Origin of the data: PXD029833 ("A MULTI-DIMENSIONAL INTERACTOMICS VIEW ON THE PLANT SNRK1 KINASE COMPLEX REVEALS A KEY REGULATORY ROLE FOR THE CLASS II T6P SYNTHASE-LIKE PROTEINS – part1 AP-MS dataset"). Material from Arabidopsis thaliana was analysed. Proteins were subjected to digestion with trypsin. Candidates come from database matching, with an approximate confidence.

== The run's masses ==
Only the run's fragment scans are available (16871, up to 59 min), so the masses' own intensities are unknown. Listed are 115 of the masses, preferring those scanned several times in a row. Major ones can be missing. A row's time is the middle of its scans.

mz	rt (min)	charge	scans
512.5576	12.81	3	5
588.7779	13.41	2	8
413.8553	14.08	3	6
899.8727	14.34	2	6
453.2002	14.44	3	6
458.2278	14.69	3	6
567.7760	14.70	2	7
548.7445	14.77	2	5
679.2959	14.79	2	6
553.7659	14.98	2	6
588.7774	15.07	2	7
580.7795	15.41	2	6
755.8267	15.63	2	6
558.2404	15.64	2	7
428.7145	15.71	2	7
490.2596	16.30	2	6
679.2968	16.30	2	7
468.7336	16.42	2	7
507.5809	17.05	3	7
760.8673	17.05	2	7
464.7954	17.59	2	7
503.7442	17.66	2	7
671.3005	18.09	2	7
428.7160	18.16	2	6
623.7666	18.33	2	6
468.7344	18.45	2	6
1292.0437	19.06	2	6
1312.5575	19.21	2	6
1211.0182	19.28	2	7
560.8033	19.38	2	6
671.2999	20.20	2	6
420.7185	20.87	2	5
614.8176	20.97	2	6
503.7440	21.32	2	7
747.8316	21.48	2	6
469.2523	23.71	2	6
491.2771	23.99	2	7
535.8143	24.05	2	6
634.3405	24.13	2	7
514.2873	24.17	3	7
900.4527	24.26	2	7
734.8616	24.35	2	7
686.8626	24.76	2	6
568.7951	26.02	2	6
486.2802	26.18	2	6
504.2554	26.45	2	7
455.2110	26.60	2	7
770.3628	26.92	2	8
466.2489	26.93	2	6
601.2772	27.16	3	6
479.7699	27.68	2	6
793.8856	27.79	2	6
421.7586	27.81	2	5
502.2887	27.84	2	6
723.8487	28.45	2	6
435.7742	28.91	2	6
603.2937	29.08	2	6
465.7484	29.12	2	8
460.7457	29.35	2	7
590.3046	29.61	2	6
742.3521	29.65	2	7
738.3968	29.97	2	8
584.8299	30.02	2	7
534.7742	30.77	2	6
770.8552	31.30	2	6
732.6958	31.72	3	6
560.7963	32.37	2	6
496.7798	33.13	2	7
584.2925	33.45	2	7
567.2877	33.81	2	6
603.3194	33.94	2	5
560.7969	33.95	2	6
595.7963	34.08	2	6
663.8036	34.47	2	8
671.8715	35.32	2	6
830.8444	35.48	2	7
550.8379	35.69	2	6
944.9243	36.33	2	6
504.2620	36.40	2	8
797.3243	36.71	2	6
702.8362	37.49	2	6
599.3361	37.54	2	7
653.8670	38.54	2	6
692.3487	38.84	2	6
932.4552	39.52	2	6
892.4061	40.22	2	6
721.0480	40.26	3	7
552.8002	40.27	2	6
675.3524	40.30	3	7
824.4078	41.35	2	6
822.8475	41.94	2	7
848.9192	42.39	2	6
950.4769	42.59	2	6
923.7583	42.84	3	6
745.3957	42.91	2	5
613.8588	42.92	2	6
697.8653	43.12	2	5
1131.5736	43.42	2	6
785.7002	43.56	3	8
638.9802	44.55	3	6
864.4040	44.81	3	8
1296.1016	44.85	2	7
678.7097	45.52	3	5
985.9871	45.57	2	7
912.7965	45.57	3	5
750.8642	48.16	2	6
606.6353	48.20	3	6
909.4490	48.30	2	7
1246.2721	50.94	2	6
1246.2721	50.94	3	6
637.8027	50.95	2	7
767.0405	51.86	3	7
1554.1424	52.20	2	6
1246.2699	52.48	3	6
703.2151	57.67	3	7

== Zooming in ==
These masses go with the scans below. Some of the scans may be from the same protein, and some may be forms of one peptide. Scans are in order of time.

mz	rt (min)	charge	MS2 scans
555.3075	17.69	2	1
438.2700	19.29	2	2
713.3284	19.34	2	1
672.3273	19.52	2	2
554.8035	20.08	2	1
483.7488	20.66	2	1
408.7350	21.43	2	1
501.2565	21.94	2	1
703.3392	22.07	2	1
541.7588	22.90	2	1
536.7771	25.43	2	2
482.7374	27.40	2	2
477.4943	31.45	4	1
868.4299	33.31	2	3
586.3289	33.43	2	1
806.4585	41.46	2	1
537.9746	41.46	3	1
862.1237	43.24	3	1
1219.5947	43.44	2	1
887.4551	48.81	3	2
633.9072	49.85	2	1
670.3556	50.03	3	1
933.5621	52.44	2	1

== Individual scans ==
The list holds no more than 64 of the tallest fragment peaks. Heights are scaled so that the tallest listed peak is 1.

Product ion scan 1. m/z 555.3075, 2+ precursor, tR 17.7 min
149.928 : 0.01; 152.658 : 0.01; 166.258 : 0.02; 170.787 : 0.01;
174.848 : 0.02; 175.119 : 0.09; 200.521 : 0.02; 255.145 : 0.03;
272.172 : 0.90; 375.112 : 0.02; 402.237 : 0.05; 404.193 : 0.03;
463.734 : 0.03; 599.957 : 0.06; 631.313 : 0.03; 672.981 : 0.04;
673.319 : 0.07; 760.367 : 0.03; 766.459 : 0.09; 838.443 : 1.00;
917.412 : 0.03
Fragment matches: none made
Ranked matches: no peptide assigned

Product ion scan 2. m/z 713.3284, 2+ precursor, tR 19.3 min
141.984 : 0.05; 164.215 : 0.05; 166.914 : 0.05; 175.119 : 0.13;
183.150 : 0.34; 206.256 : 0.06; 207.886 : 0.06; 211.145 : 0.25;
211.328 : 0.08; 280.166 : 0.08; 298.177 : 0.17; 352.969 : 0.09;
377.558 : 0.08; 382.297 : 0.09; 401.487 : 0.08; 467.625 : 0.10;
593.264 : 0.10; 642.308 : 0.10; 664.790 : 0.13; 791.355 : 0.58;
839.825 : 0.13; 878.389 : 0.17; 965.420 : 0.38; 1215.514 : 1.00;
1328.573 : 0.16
Fragment matches: 1215.514 y11, 791.355 y7, 965.420 y9, 183.150 a2, 211.145 b2, 298.177 b3, 878.389 y8, 175.119 y1, 280.166 b3-H2O
Ranked matches:
1) PLSYSSPSSSEER [0.99]
From: hypothetical protein (AT9943_LOCUS20436, A0A7G2FBA7)

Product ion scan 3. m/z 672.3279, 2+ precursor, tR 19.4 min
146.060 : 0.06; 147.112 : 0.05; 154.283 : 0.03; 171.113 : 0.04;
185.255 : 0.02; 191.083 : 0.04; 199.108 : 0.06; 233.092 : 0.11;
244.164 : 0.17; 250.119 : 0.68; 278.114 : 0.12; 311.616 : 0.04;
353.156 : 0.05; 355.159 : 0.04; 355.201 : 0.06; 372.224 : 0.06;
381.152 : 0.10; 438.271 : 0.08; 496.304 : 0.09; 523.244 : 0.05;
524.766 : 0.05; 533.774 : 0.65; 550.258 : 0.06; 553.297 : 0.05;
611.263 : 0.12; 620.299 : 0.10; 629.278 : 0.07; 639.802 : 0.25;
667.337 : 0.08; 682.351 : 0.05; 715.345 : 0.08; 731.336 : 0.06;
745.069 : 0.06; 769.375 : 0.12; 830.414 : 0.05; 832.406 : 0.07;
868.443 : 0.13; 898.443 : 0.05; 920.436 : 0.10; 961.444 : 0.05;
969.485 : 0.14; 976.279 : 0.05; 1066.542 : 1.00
Fragment matches: 1066.542 y9, 250.119 a2, 533.774 y9++, 969.485 y8, 868.443 y7, 278.114 b2, 769.375 y6, 438.271 y3, 629.278 int PTVSED, 199.108 int PT, 524.766 y9-H2O++, 553.297 y4, 147.112 y1, 171.113 int PT-CO
Ranked matches:
1) NYPTVSEDYKK [0.99]
From: L-ascorbate peroxidase 1, cytosolic (APX1, Q05431)
Probable second peptide in the scan: DAGHMVPM(ox)DQPK (2+), giving 244.164 y2, 372.224 y3, 381.152 b4, 611.263 b6, 731.336 y6, 830.414 y7, 961.444 y8

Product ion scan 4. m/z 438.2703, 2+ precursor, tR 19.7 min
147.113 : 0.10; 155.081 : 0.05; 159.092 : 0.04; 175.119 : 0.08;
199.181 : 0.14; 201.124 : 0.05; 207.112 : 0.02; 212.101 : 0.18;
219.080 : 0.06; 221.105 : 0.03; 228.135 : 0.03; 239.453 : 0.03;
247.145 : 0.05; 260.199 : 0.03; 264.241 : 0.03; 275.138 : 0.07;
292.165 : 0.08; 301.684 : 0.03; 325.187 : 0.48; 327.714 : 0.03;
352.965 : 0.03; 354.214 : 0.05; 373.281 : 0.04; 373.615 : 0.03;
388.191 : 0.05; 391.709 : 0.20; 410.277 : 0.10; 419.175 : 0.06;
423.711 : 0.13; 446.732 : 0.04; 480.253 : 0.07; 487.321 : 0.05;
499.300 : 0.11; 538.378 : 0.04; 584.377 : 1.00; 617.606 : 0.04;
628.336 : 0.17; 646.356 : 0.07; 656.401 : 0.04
Fragment matches: 584.377 y5, 325.187 int PNL, 147.113 y1, 292.165 b2, 275.138 b2-NH3, 487.321 y4, 373.281 y3, 260.199 y2
Ranked matches:
1) YKPNLIK [0.98]
From: Cullin-associated NEDD8-dissociated protein 1 (CAND1, Q8L5Y6)

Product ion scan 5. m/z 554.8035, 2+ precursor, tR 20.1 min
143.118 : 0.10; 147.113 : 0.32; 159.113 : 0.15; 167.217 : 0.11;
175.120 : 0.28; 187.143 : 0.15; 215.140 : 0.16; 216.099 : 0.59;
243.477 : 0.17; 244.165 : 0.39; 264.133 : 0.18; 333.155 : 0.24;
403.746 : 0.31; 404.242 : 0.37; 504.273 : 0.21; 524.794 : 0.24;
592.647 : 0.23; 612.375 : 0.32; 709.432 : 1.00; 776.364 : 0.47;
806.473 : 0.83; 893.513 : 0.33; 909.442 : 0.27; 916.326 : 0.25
Fragment matches: 709.432 y7, 806.473 y8, 216.099 b2, 244.165 y2, 893.513 y9, 147.113 y1, 612.375 y6, 403.746 y8++, 504.273 y10++
Ranked matches:
1) TNSPPPSALPK [0.99]
From: Transmembrane protein (At1g10990, Q3EDE7)

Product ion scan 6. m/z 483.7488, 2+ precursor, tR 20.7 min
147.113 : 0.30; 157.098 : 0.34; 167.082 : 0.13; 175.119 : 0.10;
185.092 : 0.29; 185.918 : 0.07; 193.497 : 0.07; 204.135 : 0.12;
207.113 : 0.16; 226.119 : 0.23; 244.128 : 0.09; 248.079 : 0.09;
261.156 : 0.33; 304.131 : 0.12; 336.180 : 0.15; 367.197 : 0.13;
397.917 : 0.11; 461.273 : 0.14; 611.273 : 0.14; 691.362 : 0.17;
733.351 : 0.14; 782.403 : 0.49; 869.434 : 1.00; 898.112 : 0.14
Fragment matches: none made
Ranked matches: unassigned

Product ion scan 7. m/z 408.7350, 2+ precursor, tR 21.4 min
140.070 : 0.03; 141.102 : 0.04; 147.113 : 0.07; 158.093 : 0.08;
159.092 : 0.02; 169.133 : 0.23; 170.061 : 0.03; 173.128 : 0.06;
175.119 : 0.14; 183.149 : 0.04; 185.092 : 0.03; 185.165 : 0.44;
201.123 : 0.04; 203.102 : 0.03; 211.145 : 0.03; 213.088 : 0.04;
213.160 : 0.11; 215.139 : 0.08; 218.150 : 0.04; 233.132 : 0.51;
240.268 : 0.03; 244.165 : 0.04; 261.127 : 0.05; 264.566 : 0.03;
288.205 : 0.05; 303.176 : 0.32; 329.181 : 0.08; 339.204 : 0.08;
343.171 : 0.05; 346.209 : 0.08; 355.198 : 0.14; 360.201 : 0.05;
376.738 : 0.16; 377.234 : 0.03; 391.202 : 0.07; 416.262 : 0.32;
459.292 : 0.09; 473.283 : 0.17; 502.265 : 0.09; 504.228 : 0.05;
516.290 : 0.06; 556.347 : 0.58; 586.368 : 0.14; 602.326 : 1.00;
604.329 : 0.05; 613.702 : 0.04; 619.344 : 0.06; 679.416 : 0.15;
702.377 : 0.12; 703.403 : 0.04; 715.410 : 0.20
Fragment matches: 602.326 y5, 416.262 y3, 715.410 y6, 175.119 y1, 158.093 y1-NH3, 215.139 b2, 288.205 y2
Ranked matches:
1) TLADQIR [0.55]
2) TLEGQLR [0.20]
3) anything else [0.25]
More than one sequence is compatible with the scan.

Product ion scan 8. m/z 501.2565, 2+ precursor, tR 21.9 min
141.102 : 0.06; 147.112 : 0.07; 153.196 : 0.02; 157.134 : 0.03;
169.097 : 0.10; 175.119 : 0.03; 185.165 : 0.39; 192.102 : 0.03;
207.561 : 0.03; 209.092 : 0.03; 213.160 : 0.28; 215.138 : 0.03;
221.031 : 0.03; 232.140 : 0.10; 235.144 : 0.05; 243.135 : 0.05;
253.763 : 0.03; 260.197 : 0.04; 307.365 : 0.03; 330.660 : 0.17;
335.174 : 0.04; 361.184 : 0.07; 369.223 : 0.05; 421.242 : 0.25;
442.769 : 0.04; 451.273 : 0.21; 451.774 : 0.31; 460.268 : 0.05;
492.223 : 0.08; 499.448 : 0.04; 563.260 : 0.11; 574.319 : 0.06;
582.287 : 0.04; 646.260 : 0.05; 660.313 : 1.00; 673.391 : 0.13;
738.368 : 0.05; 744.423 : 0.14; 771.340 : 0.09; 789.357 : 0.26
Fragment matches: 660.313 y6, 185.165 a2, 213.160 b2, 789.357 y7, 421.242 b4-H2O, 330.660 y6++, 563.260 y5, 232.140 y2, 169.097 int PA, 771.340 y7-H2O, 492.223 y4, 361.184 y3, 141.102 int PA-CO, 243.135 int LE, 215.138 int LE-CO, 175.119 y1
Ranked matches:
1) VLEPAMEGR [0.99]
From: DEAD-box ATP-dependent RNA helicase 53, mitochondrial (RH53, Q9LUW5) (or a close relative)

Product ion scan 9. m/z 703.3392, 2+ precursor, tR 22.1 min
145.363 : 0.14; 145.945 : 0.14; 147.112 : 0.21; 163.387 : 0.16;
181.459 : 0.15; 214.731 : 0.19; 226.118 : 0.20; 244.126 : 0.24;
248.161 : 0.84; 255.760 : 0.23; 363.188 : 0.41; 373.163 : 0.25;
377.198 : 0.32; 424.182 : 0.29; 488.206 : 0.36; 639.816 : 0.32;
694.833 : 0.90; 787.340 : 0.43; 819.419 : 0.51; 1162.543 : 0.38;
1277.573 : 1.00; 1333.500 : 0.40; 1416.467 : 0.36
Fragment matches: 1277.573 y11, 694.833 prec-NH3++, 248.161 y2, 819.419 y7, 787.340 b7, 1162.543 y10, 488.206 b4, 377.198 y3, 244.126 b2, 147.112 y1, 226.118 b2-H2O
Ranked matches:
1) KDEDVAEEIETK [0.99]
From: a variant or close relative of Metacaspase-4 (AMC4, O64517)

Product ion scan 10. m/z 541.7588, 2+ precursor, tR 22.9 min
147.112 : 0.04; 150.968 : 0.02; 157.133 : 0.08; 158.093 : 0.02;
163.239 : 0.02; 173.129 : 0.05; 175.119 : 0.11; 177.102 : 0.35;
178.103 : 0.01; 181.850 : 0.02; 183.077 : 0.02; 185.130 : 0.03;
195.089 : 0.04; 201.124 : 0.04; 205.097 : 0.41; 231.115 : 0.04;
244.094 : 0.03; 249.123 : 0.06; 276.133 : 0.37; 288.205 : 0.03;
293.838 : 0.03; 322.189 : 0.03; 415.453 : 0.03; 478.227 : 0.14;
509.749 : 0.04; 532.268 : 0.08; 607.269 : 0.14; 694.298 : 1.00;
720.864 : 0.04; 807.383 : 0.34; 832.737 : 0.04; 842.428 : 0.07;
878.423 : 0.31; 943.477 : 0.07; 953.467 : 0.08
Fragment matches: 694.298 y6, 205.097 b2, 276.133 b3, 177.102 a2, 807.383 y7, 878.423 y8, 607.269 y5, 478.227 y4, 175.119 y1, 157.133 int AI-CO, 173.129 int IS-CO, 201.124 int IS, 185.130 int AI, 158.093 y1-NH3, 178.103 a2 13C
Ranked matches:
1) GFAISESSER [0.99]
From: DEAD-box ATP-dependent RNA helicase 53, mitochondrial (RH53, Q9LUW5)

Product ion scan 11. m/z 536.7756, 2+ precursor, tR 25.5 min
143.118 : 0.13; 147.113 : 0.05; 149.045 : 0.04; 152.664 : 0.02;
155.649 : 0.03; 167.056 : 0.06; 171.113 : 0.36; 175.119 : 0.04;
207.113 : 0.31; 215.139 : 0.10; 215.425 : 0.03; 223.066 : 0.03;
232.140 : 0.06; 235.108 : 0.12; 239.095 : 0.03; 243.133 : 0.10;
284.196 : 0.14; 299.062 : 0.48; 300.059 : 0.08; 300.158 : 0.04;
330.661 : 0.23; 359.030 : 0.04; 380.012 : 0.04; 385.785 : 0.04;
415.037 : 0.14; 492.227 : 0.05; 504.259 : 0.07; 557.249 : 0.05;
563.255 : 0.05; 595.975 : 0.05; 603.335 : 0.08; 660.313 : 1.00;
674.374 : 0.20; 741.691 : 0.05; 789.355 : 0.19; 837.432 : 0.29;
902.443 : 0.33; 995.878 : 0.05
Against scan 8, the neutral mass is about 71.04 Da heavier. Recurring here: scan 8's y1, y2, y4, y5, y6, y6++ and y7. Shifted by that mass: that scan's b2 to 284.196 (b3 here).
Fragment matches: 660.313 y6, 171.113 b2, 902.443 y8, 330.661 y6++, 789.355 y7, 284.196 b3, 143.118 a2, 215.139 int LE-CO, 243.133 int LE, 232.140 y2, 563.255 y5, 492.227 y4, 175.119 y1
Ranked matches:
1) AVLEPAMEGR [0.99]
From: DEAD-box ATP-dependent RNA helicase 53, mitochondrial (RH53, Q9LUW5) (or a close relative)

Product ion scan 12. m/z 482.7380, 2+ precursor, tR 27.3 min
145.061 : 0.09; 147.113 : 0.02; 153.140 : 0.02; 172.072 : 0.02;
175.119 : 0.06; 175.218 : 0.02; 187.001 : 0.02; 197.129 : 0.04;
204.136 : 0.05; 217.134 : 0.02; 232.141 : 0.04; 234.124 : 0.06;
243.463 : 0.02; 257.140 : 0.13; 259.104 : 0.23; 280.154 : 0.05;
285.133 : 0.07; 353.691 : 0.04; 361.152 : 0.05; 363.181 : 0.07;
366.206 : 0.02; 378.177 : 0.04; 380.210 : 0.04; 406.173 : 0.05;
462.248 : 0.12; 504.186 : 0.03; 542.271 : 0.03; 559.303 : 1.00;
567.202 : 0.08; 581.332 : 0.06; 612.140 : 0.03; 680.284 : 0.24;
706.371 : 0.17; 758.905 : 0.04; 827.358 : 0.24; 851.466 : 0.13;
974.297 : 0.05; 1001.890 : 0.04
Fragment matches: 559.303 y5, 259.104 b3, 706.371 y6, 257.140 int FH-CO, 285.133 int FH, 204.136 y2, 280.154 y5++, 406.173 b4, 353.691 y6++, 378.177 a4, 542.271 y5-NH3, 172.072 int NG, 147.113 y1
Ranked matches:
1) SNGFAFHGK [0.75]
2) anything else [0.25]
From: Pentatricopeptide repeat-containing protein At5g15300 (PCMP-E40, Q9LXF2), if the peptide is right

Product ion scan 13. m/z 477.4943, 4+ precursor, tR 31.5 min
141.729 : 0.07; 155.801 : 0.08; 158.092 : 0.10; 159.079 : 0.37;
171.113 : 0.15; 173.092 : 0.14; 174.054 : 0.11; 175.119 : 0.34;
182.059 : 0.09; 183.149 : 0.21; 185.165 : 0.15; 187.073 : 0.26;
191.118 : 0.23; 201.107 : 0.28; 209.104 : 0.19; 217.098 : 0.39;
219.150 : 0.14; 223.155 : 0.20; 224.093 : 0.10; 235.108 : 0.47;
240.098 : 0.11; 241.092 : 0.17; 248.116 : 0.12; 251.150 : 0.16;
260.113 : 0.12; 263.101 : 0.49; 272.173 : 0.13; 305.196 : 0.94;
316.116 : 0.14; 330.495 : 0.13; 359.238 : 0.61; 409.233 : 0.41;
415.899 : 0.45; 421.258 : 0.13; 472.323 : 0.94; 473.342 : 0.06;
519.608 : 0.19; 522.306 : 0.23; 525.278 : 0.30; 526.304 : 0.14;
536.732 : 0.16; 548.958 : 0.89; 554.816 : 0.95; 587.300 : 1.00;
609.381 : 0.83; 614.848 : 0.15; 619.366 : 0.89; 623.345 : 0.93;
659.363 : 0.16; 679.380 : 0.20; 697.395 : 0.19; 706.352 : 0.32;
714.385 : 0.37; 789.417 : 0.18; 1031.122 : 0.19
Fragment matches: 587.300 y17+++, 554.816 y11++, 305.196 y5++, 472.323 y4, 623.345 y12++, 548.958 y16+++, 609.381 y5, 359.238 y3, 263.101 b2, 235.108 a2, 415.899 y12+++, 714.385 y14-NH3++, 175.119 y1, 525.278 y15+++, 187.073 int DA, 223.155 int IH-CO, 209.104 int AH, 251.150 int IH, 171.113 int GI, 316.116 int DAE, 526.304 y10++, 421.258 int GIHI, 158.092 y1-NH3
Ranked matches:
1) FDAEQAHGANSGIHIALR [0.99]
From: L-ascorbate peroxidase 1, cytosolic (APX1, Q05431)

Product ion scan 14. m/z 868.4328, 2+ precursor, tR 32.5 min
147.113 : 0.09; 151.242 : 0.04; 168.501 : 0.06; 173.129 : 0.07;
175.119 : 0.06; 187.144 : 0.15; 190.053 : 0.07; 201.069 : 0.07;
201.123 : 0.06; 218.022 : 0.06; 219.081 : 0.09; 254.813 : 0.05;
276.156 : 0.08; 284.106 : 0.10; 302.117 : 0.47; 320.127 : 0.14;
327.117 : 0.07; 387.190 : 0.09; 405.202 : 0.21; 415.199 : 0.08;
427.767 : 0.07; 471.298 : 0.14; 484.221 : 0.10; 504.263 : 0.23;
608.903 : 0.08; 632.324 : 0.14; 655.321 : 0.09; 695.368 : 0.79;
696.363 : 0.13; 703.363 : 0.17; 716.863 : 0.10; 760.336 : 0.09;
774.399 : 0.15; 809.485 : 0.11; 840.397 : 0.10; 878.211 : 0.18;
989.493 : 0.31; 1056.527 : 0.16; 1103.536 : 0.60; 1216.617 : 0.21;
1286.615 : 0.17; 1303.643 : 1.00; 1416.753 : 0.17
Fragment matches: 1303.643 y12, 1103.536 y10, 302.117 b3-H2O, 989.493 y9, 504.263 y4, 1216.617 y11, 405.202 y3, 703.363 y6, 1286.615 y12-NH3, 774.399 y7, 320.127 b3, 632.324 y5, 219.081 b2, 387.190 y3-H2O, 147.113 y1, 415.199 b4-H2O, 276.156 y2, 173.129 int IS-CO, 201.069 b2-H2O, 201.123 int IS
Ranked matches:
1) MSTISLNNTAAQVEEK [0.99]
From: Signal recognition particle subunit SRP68 (At5g61970, A0A654GEA1)

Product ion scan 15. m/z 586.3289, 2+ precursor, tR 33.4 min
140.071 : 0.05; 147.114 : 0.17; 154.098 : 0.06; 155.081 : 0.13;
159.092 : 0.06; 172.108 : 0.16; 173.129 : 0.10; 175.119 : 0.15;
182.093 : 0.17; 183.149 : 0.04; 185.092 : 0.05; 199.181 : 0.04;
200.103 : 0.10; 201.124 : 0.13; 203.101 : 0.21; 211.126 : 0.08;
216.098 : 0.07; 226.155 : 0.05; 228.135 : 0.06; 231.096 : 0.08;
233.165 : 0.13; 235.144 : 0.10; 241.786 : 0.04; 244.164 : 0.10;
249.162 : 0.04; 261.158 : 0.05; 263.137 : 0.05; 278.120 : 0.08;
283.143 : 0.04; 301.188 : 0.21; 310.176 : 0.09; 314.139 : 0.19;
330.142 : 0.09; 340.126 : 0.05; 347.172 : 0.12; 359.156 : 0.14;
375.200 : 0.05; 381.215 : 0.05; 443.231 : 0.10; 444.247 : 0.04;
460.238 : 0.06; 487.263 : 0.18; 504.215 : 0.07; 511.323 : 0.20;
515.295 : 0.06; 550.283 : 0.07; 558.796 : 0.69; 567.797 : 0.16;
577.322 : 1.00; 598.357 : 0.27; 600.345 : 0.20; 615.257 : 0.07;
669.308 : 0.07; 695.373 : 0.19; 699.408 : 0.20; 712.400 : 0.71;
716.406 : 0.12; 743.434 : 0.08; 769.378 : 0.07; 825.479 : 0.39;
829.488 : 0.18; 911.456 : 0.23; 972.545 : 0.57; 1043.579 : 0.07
Fragment matches: 577.322 prec-H2O++, 712.400 y7, 972.545 y9, 825.479 y8, 598.357 y6, 911.456 b9-NH3, 301.188 y3, 511.323 y5, 695.373 y7-NH3, 147.114 y1, 182.093 b2-H2O, 172.108 a2, 155.081 int GP, 233.165 int FL-CO, 347.172 b3, 200.103 b2, 244.164 y2, 443.231 b4-NH3, 330.142 b3-NH3, 1043.579 y10, 228.135 int LN, 185.092 int SP, 261.158 int FL, 226.155 y2-H2O, 375.200 int FLN
Ranked matches:
1) QAFLNSPIGPK [0.99]
From: Mitochondrial pyruvate carrier 1 (MPC1, Q949R9)

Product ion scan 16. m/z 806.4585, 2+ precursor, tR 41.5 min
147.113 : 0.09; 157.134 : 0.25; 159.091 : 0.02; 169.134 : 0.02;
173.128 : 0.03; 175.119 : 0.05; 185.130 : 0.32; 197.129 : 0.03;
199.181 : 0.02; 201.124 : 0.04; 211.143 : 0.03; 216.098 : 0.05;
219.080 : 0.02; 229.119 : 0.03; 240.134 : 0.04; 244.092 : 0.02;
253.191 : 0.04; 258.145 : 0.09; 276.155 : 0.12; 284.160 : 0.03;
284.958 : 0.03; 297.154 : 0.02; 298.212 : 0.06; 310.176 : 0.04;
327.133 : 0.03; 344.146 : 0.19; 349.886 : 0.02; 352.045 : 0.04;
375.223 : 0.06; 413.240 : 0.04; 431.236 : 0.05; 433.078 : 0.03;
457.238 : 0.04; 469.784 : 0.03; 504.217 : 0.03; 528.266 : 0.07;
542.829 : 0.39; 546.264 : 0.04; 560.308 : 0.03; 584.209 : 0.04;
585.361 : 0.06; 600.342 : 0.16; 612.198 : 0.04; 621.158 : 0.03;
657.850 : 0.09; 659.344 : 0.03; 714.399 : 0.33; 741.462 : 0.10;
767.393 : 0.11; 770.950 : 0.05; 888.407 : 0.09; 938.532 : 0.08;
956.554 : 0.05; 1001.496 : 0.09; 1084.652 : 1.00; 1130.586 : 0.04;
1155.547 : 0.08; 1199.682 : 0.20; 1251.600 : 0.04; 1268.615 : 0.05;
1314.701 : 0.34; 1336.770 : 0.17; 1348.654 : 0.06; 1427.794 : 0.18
Fragment matches: 1084.652 y9, 542.829 y9++, 1314.701 y11, 714.399 y12++, 185.130 b2, 157.134 a2, 1199.682 y10, 344.146 int LDD, 1427.794 y12, 1336.770 b12, 600.342 y10++, 276.155 y2, 741.462 y6, 147.113 y1, 657.850 y11++, 258.145 y2-H2O, 528.266 b5, 298.212 b3, 585.361 y5, 375.223 y3, 770.950 y13++, 413.240 b4, 201.124 int LD-CO, 197.129 int PV, 211.143 int PL, 229.119 int LD, 169.134 int PV-CO
Ranked matches:
1) ALLDDPVFRPLVEK [0.99]
From: L-ascorbate peroxidase 1, cytosolic (APX1, Q05431)

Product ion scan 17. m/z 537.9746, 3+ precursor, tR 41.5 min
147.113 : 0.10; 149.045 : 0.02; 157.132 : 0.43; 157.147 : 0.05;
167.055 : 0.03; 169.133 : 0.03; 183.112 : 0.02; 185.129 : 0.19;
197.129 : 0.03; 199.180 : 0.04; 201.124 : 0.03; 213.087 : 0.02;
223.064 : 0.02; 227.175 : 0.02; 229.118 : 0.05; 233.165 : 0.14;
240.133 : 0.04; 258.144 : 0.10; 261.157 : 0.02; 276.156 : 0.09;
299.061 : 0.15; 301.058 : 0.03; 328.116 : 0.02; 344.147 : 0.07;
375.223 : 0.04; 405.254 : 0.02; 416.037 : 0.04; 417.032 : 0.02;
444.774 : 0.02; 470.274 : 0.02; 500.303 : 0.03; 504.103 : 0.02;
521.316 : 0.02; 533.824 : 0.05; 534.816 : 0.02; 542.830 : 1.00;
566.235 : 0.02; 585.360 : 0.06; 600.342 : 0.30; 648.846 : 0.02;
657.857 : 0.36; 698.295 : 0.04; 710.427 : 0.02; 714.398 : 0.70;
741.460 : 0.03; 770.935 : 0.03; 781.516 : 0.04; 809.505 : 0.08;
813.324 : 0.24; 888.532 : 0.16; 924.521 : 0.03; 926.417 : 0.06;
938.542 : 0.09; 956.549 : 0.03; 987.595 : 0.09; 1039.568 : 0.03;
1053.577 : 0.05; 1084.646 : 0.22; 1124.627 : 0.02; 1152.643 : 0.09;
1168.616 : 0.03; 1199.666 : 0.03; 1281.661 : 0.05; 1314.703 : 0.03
The same neutral mass as scan 16, at another charge and at about the same time. Recurring here: that scan's y9, y9++, y10, y10++, y11, y11++, y12++ and y13++.
Fragment matches: 542.830 y9++, 714.398 y12++, 157.132 a2, 657.857 y11++, 600.342 y10++, 1084.646 y9, 185.129 b2, 888.532 y7, 147.113 y1, 258.144 y2-H2O, 276.156 y2, 987.595 y8, 344.147 int LDD, 585.360 y5, 229.118 int LD, 533.824 y9-H2O++, 199.180 int LL-CO, 375.223 y3, 1314.703 y11, 741.460 y6, 201.124 int LD-CO, 169.133 int PV-CO, 1199.666 y10, 770.935 y13++, 197.129 int PV, 648.846 y11-H2O++, 227.175 int LL, 213.087 int DP, 444.774 y7++, 328.116 int DDP
Ranked matches:
1) ALLDDPVFRPLVEK [0.99]
From: L-ascorbate peroxidase 1, cytosolic (APX1, Q05431)

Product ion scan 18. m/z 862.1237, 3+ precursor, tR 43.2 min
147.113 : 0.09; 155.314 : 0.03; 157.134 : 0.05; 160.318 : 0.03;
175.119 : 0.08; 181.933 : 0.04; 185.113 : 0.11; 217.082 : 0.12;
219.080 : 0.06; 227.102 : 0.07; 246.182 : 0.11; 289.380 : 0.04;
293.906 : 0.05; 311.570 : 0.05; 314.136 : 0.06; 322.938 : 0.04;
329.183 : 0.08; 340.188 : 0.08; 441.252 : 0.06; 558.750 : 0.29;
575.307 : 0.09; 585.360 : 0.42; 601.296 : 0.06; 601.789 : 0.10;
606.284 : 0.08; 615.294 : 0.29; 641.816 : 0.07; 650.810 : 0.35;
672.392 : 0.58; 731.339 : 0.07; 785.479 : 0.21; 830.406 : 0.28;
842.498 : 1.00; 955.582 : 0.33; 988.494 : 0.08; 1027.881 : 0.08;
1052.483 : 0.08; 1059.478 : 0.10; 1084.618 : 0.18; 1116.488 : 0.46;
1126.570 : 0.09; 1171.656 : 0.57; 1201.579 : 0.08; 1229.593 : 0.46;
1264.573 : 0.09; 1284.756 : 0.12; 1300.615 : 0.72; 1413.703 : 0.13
Fragment matches: 842.498 y8, 1300.615 b14, 672.392 y6, 1171.656 y11, 1229.593 b13, 1116.488 b12, 585.360 y5, 650.810 b14++, 955.582 y9, 615.294 b13++, 558.750 b12++, 830.406 b8, 785.479 y7, 1084.618 y10, 1413.703 b15, 217.082 int SE, 1284.756 y12, 246.182 y2, 1059.478 b11, 147.113 y1, 1201.579 a13, 606.284 b13-H2O++, 340.188 int PEI, 731.339 b7, 227.102 int PE, 314.136 b6-NH3++
Ranked matches:
1) RVGDSESVGGDGLAISELGISPEIVK [0.99]
From: DEAD-box ATP-dependent RNA helicase 53, mitochondrial (RH53, Q9LUW5)

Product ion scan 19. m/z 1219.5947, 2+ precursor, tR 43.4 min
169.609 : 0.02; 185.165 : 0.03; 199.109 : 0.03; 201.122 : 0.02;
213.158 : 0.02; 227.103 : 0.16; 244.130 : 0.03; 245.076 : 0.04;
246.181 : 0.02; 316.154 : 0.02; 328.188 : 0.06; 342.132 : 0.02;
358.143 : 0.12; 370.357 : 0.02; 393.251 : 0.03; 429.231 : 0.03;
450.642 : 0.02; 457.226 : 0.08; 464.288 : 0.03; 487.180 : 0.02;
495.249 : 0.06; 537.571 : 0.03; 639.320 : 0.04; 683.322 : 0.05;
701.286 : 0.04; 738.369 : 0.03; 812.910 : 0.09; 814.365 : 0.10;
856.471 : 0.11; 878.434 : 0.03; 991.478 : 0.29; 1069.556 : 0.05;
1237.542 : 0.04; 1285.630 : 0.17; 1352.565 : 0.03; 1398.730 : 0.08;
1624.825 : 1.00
Fragment matches: 1624.825 y15, 991.478 y18++, 1285.630 y12, 227.103 int EP, 358.143 int PEM, 856.471 y8, 814.365 b7, 812.910 y15++, 1398.730 y13, 457.226 b4, 328.188 b3, 1069.556 y10, 683.322 b6, 245.076 int DE, 878.434 y16++, 464.288 y4, 393.251 y3, 185.165 a2, 244.130 int TAA, 199.109 int EP-CO, 429.231 a4, 213.158 b2, 246.181 y2, 201.122 int IS, 342.132 int DEP
Ranked matches:
1) VLDEPEMPEISENVGYTAAFVK [0.99]
From: Exportin-2 (CAS, Q9ZPY7)

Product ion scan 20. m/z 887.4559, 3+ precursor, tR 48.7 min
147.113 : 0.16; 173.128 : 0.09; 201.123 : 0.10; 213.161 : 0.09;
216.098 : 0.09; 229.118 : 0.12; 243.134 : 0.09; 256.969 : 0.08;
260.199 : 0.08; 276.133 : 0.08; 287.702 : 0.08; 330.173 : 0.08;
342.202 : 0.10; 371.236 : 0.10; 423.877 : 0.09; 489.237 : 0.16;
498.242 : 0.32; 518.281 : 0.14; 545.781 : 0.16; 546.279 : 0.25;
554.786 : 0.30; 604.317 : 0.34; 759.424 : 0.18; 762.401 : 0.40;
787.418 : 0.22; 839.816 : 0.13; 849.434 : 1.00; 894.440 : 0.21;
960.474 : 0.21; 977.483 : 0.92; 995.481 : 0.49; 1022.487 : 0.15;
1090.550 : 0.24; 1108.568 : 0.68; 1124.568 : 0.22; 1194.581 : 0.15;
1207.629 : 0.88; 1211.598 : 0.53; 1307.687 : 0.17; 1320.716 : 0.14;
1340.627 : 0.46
Fragment matches: 849.434 y7, 977.483 y8, 1207.629 b12, 1108.568 b11, 1211.598 y10, 995.481 b10, 1340.627 y11, 762.401 y6, 604.317 b12++, 498.242 b10++, 554.786 b11++, 1090.550 b11-H2O, 1124.568 y9, 894.440 b9, 960.474 y8-NH3, 545.781 b11-H2O++, 147.113 y1, 489.237 b10-H2O++, 1194.581 y10-NH3, 1320.716 b13, 518.281 y4, 229.118 b2, 371.236 y3-H2O, 342.202 int VIE, 201.123 a2, 216.098 int QS, 243.134 int IE, 213.161 int IV, 276.133 int FQ, 260.199 y2
Ranked matches:
1) DLSAHAGIETIVIESFQSPFEEIK [0.99]
From: Cullin-associated NEDD8-dissociated protein 1 (CAND1, Q8L5Y6)

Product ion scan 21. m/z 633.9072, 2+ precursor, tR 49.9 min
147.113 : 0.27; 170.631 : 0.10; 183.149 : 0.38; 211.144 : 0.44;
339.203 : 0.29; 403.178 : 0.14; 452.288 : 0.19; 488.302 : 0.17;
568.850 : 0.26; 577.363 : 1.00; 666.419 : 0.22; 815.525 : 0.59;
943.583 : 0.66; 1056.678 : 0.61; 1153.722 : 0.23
Fragment matches: 577.363 y10++, 943.583 y8, 815.525 y7, 211.144 b2, 183.149 a2, 339.203 int PLQ, 147.113 y1, 568.850 y10-NH3++, 1153.722 y10, 666.419 b6, 452.288 b4
Ranked matches:
1) LPLQTLIDILK [0.99]
From: Metacaspase-4 (AMC4, O64517) (or a close relative)

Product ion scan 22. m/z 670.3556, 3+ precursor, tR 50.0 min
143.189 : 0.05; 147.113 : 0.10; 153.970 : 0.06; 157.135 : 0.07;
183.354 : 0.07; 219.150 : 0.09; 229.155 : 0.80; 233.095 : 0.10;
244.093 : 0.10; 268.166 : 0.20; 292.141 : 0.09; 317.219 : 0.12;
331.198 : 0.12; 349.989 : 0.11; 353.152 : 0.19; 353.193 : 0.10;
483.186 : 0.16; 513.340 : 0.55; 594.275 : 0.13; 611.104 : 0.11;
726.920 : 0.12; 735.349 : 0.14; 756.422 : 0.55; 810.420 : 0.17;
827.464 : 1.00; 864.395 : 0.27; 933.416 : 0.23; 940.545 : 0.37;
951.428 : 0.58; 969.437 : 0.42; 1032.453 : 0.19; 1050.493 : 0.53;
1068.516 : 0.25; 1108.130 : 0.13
Fragment matches: none made
Ranked matches: unassigned
A peptide near this m/z would explain some peaks: EMLEHLESVLANEPVAVK (3+), giving 147.113 y1, 317.219 y3, 513.340 y5, 756.422 y7, 827.464 y8, 940.545 y9, 969.437 b8

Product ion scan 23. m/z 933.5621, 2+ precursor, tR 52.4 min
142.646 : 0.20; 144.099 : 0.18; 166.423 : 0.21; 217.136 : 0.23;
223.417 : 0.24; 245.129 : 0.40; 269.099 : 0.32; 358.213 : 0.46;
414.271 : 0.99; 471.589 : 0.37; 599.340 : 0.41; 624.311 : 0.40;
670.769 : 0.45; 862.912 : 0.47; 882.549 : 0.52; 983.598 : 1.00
Fragment matches: 983.598 y10, 414.271 y4, 882.549 y9, 358.213 int IPF, 599.340 y6, 245.129 int PF
Ranked matches:
1) GIPFLIELTAIVGQPGLK [0.60]
2) anything else [0.40]
From: Beta-adaptin-like protein C (BETAC-AD, O81742), if the peptide is right

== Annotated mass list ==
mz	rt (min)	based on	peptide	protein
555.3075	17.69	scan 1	not assigned	-
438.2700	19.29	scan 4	YKPNLIK	CAND1
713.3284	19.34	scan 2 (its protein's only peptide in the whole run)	PLSYSSPSSSEER	hypothetical protein (A0A7G2FBA7) (rests on one peptide)
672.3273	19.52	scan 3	NYPTVSEDYKK	APX1
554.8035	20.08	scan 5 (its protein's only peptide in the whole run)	TNSPPPSALPK	Transmembrane protein (Q3EDE7) (rests on one peptide)
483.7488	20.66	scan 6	not assigned	-
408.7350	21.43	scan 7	TLADQIR (uncertain)	-
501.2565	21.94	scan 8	VLEPAMEGR	RH53 (or a close relative)
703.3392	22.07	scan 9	KDEDVAEEIETK	a variant or close relative of AMC4
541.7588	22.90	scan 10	GFAISESSER	RH53
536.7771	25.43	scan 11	AVLEPAMEGR	RH53 (or a close relative)
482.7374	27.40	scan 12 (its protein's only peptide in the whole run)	SNGFAFHGK (uncertain)	PCMP-E40, if the peptide is right (rests on one peptide)
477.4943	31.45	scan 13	FDAEQAHGANSGIHIALR	APX1
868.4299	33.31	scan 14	MSTISLNNTAAQVEEK	Signal recognition particle subunit SRP68 (A0A654GEA1)
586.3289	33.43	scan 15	QAFLNSPIGPK	MPC1
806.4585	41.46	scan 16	ALLDDPVFRPLVEK	APX1
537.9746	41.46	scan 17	ALLDDPVFRPLVEK	APX1
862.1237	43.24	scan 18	RVGDSESVGGDGLAISELGISPEIVK	RH53
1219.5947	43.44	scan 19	VLDEPEMPEISENVGYTAAFVK	CAS
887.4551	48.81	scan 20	DLSAHAGIETIVIESFQSPFEEIK	CAND1
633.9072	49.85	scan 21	LPLQTLIDILK	AMC4 (or a close relative)
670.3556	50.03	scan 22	not assigned	-
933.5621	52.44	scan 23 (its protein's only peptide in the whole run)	GIPFLIELTAIVGQPGLK (uncertain)	BETAC-AD, if the peptide is right (rests on one peptide)

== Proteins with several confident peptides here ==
- Scans 3, 13, 16 and 17: 3 peptides of L-ascorbate peroxidase 1, cytosolic (APX1, Q05431). These scans cover residues 4-14, 62-79 and 210-223 of its 250 residues.
- Scans 4 and 20: 2 peptides of Cullin-associated NEDD8-dissociated protein 1 (CAND1, Q8L5Y6). These scans cover residues 847-870 and 1036-1042 of its 1219 residues.
- Scans 8, 10, 11 and 18: 4 peptides of DEAD-box ATP-dependent RNA helicase 53, mitochondrial (RH53, Q9LUW5). These scans cover residues 82-117 and 133-142 of its 616 residues. 2 of the peptides could also come from a close relative.
- Scans 9 and 21: 2 peptides of Metacaspase-4 (AMC4, O64517) or of its close relatives.